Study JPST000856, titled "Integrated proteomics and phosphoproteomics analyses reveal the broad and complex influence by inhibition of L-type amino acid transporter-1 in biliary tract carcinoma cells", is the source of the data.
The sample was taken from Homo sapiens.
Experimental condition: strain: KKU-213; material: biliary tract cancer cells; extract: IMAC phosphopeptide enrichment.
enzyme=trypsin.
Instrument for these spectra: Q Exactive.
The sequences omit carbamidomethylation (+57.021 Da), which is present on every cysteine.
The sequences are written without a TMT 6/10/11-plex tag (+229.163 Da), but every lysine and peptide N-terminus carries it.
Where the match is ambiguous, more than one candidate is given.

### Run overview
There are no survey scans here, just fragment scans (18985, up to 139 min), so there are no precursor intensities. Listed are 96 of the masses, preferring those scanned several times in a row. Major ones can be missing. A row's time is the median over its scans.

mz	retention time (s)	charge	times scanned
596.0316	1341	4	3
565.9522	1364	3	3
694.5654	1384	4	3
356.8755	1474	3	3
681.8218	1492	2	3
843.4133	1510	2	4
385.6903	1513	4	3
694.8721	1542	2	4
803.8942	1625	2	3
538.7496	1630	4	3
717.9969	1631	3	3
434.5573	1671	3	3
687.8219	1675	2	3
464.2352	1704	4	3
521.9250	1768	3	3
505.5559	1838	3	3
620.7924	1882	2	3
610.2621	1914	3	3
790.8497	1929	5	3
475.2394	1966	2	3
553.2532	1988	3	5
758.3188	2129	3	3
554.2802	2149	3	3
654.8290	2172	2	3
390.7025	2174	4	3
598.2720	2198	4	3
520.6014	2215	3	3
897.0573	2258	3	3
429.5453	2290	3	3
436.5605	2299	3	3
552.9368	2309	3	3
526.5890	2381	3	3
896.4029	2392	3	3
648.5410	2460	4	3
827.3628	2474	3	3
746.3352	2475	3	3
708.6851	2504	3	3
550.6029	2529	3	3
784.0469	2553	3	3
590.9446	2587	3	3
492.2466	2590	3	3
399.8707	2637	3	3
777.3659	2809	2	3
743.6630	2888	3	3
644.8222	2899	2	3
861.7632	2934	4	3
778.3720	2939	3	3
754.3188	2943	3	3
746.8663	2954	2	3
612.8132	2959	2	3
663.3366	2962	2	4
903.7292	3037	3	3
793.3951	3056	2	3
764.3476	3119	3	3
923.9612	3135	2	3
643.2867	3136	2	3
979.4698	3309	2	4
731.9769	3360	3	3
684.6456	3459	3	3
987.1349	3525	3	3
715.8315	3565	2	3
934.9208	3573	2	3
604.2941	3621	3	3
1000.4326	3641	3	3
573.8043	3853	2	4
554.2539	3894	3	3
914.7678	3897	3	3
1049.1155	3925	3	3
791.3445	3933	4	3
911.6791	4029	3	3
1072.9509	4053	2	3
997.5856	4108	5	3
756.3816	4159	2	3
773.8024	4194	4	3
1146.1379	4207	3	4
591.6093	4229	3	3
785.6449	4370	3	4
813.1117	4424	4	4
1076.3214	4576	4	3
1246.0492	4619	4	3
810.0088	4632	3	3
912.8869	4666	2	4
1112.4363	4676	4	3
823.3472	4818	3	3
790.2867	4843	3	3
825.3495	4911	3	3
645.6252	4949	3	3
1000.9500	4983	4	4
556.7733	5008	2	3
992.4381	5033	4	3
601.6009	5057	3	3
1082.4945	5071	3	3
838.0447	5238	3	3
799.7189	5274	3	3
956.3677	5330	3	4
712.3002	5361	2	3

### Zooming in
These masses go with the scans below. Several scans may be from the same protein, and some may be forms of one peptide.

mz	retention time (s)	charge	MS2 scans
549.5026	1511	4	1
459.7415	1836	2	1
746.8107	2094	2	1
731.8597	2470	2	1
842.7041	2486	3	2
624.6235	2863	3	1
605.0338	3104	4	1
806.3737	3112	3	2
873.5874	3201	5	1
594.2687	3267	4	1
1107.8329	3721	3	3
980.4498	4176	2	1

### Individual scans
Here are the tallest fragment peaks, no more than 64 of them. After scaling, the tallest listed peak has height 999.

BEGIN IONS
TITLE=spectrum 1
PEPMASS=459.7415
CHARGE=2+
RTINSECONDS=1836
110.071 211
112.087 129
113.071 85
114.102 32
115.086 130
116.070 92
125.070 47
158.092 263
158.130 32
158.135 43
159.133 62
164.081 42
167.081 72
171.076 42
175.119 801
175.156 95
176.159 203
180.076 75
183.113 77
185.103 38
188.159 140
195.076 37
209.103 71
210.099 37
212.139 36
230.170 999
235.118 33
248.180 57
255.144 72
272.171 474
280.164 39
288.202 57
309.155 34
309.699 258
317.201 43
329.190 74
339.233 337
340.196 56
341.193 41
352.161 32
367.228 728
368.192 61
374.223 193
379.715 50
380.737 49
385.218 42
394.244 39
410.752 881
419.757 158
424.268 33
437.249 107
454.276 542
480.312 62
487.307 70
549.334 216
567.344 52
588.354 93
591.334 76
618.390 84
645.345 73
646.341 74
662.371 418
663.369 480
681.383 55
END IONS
Fragment annotation: -
Rank 1: unassigned

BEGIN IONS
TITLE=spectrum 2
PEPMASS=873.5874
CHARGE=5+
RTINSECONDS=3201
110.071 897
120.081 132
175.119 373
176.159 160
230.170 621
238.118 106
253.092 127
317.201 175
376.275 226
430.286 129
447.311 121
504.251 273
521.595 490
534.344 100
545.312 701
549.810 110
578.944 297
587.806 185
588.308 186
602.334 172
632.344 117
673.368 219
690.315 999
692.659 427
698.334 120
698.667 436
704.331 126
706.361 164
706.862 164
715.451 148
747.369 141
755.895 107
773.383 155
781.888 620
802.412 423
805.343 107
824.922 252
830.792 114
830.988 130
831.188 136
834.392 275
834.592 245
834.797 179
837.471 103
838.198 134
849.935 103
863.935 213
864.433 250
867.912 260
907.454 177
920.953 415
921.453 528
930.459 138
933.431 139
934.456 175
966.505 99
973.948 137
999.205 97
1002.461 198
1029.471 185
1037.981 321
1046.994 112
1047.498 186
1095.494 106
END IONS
Fragment annotation: 110.07 (immonium H), 120.08 (immonium F), 175.12 (y1), 230.17 (tag ion), 253.09 (HD internal), 317.20 (b1), 430.29 (b2), 504.25 (y5), 521.60 (y12+++), 545.31 (b3), 578.94 (y14+++), 587.81 (b9-H3PO4++), 588.31 (b9-H3PO4++ M+1), 602.33 (b4), 673.37 (b5), 690.32 (y7), 781.89 (y12++), 802.41 (b6), 805.34 (y8), 867.91 (y14++), 973.95 (y16++), 1002.46 (y17++), 1029.47 (y18-NH3++), 1037.98 (y18++), 1095.49 (y19++)
Rank 1: SLDGAEFS(+79.97)RPASVS(+79.97)ENHDAGPDGDKRDEDGESGGQR isolated at M+1 (confidence 40%); alternatively SLDGAEFS(+79.97)RPAS(+79.97)VSENHDAGPDGDKRDEDGESGGQR isolated at M+1 (confidence 35%); alternatively SLDGAEFSRPAS(+79.97)VS(+79.97)ENHDAGPDGDKRDEDGESGGQR isolated at M+1 (confidence 10%); alternatively SLDGAEFS(+79.97)RPAS(+79.97)VSEN(+0.98)HDAGPDGDKRDEDGESGGQR (confidence 5%)

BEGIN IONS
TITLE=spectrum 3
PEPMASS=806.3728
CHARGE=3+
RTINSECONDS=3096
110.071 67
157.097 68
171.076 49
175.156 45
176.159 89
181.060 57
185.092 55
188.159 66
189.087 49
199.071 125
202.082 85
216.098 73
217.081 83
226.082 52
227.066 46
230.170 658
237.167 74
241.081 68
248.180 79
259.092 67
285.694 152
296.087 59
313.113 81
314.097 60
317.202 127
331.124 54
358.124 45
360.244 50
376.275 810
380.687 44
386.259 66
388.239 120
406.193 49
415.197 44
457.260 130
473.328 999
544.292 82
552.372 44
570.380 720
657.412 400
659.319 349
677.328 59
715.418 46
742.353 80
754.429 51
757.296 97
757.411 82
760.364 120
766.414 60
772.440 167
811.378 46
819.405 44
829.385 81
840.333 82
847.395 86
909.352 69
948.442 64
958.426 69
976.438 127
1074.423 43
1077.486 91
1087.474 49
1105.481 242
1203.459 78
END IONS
Fragment annotation: 157.10 (SP-CO internal), 171.08 (TS-H2O internal), 185.09 (SP internal), 189.09 (TS internal), 199.07 (DT-H2O internal), 202.08 (NS internal), 216.10 (SQ internal), 217.08 (DT internal), 230.17 (tag ion), 237.17 (y2++), 241.08 (EE-H2O internal), 259.09 (EE internal), 285.69 (y3++), 313.11 (SQD-H2O internal), 317.20 (b1), 331.12 (SQD internal), 360.24 (a2), 376.28 (y1), 388.24 (b2), 457.26 (b3-H3PO4), 473.33 (y2), 544.29 (b4-H3PO4), 552.37 (y3-H2O), 570.38 (y3), 657.41 (y4), 659.32 (b5-H3PO4), 754.43 (y5-H2O), 757.30 (b5), 760.36 (b6-H3PO4), 772.44 (y5), 840.33 (b6-H2O), 847.40 (b7-H3PO4), 976.44 (b8-H3PO4), 1074.42 (b8), 1105.48 (b9-H3PO4), 1203.46 (b9)
Rank 1: SAS(+79.97)SDTSEELNSQDSPPK (confidence 80%); alternatively SASS(+79.97)DTSEELNSQDSPPK (confidence 20%)

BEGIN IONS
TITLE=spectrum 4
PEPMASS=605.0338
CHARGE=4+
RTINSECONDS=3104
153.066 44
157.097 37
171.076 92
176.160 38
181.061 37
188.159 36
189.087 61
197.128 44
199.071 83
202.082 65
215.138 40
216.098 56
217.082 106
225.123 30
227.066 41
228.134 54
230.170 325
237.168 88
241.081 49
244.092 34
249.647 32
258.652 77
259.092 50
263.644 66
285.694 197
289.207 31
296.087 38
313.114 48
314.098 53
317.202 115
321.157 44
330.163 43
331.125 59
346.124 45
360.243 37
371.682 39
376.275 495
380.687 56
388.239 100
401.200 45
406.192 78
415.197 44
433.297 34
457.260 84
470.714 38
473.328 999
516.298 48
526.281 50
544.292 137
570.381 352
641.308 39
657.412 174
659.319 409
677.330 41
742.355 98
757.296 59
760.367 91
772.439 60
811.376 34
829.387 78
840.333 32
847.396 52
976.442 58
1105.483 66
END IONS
Fragment annotation: 171.08 (TS-H2O internal), 189.09 (TS internal), 199.07 (DT-H2O internal), 202.08 (NS internal), 216.10 (SQ internal), 217.08 (DT internal), 228.13 (LN internal), 230.17 (tag ion), 237.17 (y2++), 241.08 (EE-H2O internal), 244.09 (QD internal), 259.09 (EE internal), 285.69 (y3++), 289.21 (a1), 313.11 (SQD-H2O internal), 317.20 (b1), 331.13 (SQD internal), 346.12 (SEE internal), 360.24 (a2), 376.28 (y1), 388.24 (b2), 457.26 (b3-H3PO4), 473.33 (y2), 544.29 (b4-H3PO4), 570.38 (y3), 657.41 (y4), 659.32 (b5-H3PO4), 757.30 (b5), 760.37 (b6-H3PO4), 772.44 (y5), 840.33 (b6-H2O), 847.40 (b7-H3PO4), 976.44 (b8-H3PO4), 1105.48 (b9-H3PO4)
Rank 1: SAS(+79.97)SDTSEELNSQDSPPK (confidence 85%); alternatively SASS(+79.97)DTSEELNSQDSPPK (confidence 15%)

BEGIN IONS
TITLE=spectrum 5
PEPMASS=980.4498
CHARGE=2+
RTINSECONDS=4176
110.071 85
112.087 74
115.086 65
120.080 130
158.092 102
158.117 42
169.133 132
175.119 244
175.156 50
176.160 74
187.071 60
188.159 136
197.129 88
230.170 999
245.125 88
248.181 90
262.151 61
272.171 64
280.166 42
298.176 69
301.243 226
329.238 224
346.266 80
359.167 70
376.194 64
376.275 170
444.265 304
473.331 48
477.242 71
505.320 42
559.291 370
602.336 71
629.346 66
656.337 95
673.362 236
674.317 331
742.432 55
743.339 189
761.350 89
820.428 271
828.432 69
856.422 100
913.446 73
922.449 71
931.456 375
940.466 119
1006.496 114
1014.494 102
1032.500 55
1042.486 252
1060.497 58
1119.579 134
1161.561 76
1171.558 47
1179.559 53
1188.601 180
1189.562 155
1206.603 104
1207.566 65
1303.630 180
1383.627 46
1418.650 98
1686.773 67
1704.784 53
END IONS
Fragment annotation: 112.09 (immonium R-NH3), 120.08 (immonium F), 158.09 (y1-NH3), 169.13 (PV-CO internal), 175.12 (y1), 187.07 (GE internal), 197.13 (PV internal), 230.17 (tag ion), 245.13 (y2-NH3), 262.15 (y2), 280.17 (PVT-H2O internal), 298.18 (PVT internal), 301.24 (a1), 329.24 (b1), 359.17 (y3-NH3), 376.19 (y3), 444.27 (b2), 477.24 (y4), 559.29 (b3), 656.34 (y6-NH3), 673.36 (y6), 674.32 (b4), 743.34 (b5-H3PO4), 820.43 (y7), 856.42 (b6-H3PO4), 913.45 (b7-H3PO4), 931.46 (p-H3PO4++), 1006.50 (y9), 1042.49 (b8-H3PO4), 1119.58 (y10), 1188.60 (y11-H3PO4), 1189.56 (b9-H3PO4), 1303.63 (y12-H3PO4), 1418.65 (y13-H3PO4)
Rank 1: VDDDS(+79.97)LGEFPVTNSR (confidence 99%)

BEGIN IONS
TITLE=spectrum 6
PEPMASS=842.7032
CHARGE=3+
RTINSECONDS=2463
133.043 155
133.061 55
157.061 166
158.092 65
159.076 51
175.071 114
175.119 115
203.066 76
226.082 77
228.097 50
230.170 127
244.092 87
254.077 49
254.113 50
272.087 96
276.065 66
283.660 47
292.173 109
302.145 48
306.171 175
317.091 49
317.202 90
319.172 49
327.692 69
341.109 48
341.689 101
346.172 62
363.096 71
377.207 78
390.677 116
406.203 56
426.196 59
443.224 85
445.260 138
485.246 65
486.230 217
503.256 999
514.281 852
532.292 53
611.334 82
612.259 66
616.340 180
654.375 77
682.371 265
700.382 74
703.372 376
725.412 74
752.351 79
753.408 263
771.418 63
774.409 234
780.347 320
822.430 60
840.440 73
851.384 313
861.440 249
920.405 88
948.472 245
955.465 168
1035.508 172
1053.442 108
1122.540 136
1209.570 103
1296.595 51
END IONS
Fragment annotation: 133.04 (immonium C(cam)), 158.09 (y1-NH3), 175.12 (y1), 306.17 (y5++), 341.69 (y6++), 611.33 (y5), 682.37 (y6)
Rank 1: VEERDCCNDCYLALEHGR isolated at M+1 (confidence 15%); alternatively VEERDCCN(+0.98)DCYLALEHGR (confidence 10%)

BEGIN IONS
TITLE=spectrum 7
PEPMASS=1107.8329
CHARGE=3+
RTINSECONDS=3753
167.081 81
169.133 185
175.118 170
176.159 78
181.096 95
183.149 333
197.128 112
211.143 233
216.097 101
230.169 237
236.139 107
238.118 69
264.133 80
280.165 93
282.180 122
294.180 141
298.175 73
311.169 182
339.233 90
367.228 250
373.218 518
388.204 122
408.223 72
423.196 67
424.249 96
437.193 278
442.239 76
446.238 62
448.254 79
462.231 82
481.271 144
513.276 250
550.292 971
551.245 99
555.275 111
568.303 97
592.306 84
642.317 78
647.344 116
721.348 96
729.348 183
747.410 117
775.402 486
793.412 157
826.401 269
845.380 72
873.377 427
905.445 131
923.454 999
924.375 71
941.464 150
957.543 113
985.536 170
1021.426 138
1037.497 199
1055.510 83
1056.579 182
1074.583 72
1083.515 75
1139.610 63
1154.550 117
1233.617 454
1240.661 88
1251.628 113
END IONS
Fragment annotation: -
Rank 1: no reliable match

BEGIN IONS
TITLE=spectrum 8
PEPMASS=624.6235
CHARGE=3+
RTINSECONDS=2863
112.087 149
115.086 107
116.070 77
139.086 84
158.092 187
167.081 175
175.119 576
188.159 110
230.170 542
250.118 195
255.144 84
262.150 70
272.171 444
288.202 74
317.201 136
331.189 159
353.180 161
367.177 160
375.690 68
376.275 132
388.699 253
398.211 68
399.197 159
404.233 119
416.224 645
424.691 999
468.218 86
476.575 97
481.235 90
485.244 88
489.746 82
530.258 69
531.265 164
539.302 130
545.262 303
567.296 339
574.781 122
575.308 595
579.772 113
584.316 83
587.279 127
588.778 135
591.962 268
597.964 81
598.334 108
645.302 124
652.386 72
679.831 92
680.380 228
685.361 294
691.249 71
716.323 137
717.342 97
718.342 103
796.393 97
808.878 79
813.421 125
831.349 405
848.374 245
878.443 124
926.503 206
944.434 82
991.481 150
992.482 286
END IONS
Fragment annotation: -
Rank 1: unknown

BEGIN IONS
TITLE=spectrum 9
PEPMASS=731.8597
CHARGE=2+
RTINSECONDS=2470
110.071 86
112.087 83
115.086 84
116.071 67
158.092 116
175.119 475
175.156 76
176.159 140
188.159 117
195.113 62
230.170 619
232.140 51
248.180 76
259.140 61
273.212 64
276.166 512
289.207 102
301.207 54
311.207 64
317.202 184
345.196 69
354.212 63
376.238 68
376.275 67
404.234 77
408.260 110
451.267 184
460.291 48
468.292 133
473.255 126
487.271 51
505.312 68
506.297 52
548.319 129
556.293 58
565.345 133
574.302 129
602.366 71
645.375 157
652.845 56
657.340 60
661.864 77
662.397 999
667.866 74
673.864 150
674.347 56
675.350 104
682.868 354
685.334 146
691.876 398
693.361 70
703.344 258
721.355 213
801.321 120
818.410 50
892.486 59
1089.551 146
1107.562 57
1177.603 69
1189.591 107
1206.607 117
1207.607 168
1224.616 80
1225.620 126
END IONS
Fragment annotation: 112.09 (immonium R-NH3), 158.09 (y1-NH3), 175.12 (y1), 195.11 (PP internal), 230.17 (tag ion), 289.21 (a1), 317.20 (b1), 354.21 (y3-NH3), 376.24 (a2), 404.23 (b2), 451.27 (y4-NH3), 468.29 (y4), 473.26 (b3-H3PO4), 548.32 (y5-NH3), 565.35 (y5), 574.30 (b4-H3PO4), 645.38 (y6-NH3), 662.40 (y6), 682.87 (p-H3PO4++), 703.34 (b5-H3PO4), 801.32 (b5), 892.49 (y8)
Rank 1: SSS(+79.97)TEPPPPVR (confidence 95%)

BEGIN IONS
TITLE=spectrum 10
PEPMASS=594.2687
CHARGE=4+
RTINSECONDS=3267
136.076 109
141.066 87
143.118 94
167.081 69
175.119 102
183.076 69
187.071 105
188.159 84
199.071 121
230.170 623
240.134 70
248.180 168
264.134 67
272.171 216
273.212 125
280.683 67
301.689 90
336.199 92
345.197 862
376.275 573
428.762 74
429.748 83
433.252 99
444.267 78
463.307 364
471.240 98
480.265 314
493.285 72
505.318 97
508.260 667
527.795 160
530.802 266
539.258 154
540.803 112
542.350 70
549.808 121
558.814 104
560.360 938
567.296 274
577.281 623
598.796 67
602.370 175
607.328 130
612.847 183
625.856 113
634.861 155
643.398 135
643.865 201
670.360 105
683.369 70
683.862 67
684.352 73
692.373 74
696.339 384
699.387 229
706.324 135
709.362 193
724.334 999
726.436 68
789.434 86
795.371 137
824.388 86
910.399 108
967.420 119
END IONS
Fragment annotation: 136.08 (immonium Y), 187.07 (AD internal), 230.17 (tag ion), 272.17 (y3-NH3++), 280.68 (y3++), 345.20 (b1), 376.28 (y1), 463.31 (y2), 480.27 (a2), 508.26 (b2), 542.35 (y3-H2O), 560.36 (y3), 567.30 (a3), 577.28 (b3-H2O), 598.80 (y8-H3PO4++), 643.40 (y4-H3PO4), 696.34 (a4), 706.32 (b4-H2O), 724.33 (b4), 795.37 (b5), 910.40 (b6), 967.42 (b7)
Rank 1: DYSEADGLS(+79.97)ERTT(+79.97)PSK (confidence 60%); alternatively DYSEADGLSERT(+79.97)T(+79.97)PSK (confidence 35%); alternatively DYSEADGLS(+79.97)ERT(+79.97)TPSK (confidence 5%)

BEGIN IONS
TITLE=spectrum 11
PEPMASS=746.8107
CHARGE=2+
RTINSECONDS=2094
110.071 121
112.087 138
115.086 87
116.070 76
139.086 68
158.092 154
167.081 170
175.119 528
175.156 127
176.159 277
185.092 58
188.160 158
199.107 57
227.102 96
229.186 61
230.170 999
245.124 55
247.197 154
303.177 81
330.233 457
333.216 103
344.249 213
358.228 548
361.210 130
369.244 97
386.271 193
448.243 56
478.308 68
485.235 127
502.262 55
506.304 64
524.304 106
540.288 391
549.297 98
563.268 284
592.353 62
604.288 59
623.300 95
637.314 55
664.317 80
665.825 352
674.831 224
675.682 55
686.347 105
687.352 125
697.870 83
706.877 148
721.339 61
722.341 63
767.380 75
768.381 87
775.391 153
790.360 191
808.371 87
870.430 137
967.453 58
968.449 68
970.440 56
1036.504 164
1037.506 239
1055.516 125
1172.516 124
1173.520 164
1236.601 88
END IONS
Fragment annotation: 112.09 (immonium R-NH3), 158.09 (y1-NH3), 175.12 (y1), 230.17 (tag ion), 303.18 (y2), 333.22 (a1), 361.21 (b1), 448.24 (b2), 540.29 (y5-CH4SO), 563.27 (b3), 604.29 (y5), 664.32 (b4), 721.34 (b5), 722.34 (b5 M+1), 790.36 (b6-H3PO4)
Rank 1: MSDTGS(+79.97)PGM(+15.99)QR isolated at M+1 (confidence 95%)

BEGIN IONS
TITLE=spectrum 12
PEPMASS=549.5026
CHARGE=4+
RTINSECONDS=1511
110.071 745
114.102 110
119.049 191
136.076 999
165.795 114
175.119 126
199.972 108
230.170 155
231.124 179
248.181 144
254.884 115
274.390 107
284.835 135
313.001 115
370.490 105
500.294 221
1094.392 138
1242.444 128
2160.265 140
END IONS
Fragment annotation: -
Rank 1: no confident match

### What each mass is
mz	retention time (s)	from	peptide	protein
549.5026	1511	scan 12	unlabelled	-
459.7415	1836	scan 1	unlabelled	-
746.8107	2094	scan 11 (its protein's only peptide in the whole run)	MSDTGS(+79.97)PGM(+15.99)QR isolated at M+1	KIF1B (rests on one peptide)
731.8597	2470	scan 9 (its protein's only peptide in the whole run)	SSS(+79.97)TEPPPPVR	CPSF7 (rests on one peptide)
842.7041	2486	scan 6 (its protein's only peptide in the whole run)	VEERDCCNDCYLALEHGR isolated at M+1 (only a guess)	MED13, if the peptide is right (rests on one peptide)
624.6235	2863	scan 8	unlabelled	-
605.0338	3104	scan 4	SAS(+79.97)SDTSEELNSQDSPPK (site uncertain)	NHERF1
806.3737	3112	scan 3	SAS(+79.97)SDTSEELNSQDSPPK (site uncertain)	NHERF1
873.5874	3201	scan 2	SLDGAEFS(+79.97)RPASVS(+79.97)ENHDAGPDGDKRDEDGESGGQR isolated at M+1 (modification uncertain)	EPB41L1
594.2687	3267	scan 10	DYSEADGLS(+79.97)ERTT(+79.97)PSK (site uncertain)	EPB41L1
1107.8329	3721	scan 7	unlabelled	-
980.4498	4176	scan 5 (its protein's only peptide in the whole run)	VDDDS(+79.97)LGEFPVTNSR	DPF2 (rests on one peptide)

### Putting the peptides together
- Scans 2 and 10: 2 peptides of Band 4.1-like protein 1 (EPB41L1, Q9H4G0). These scans cover residues 67-82 and 430-465 of its 881 residues.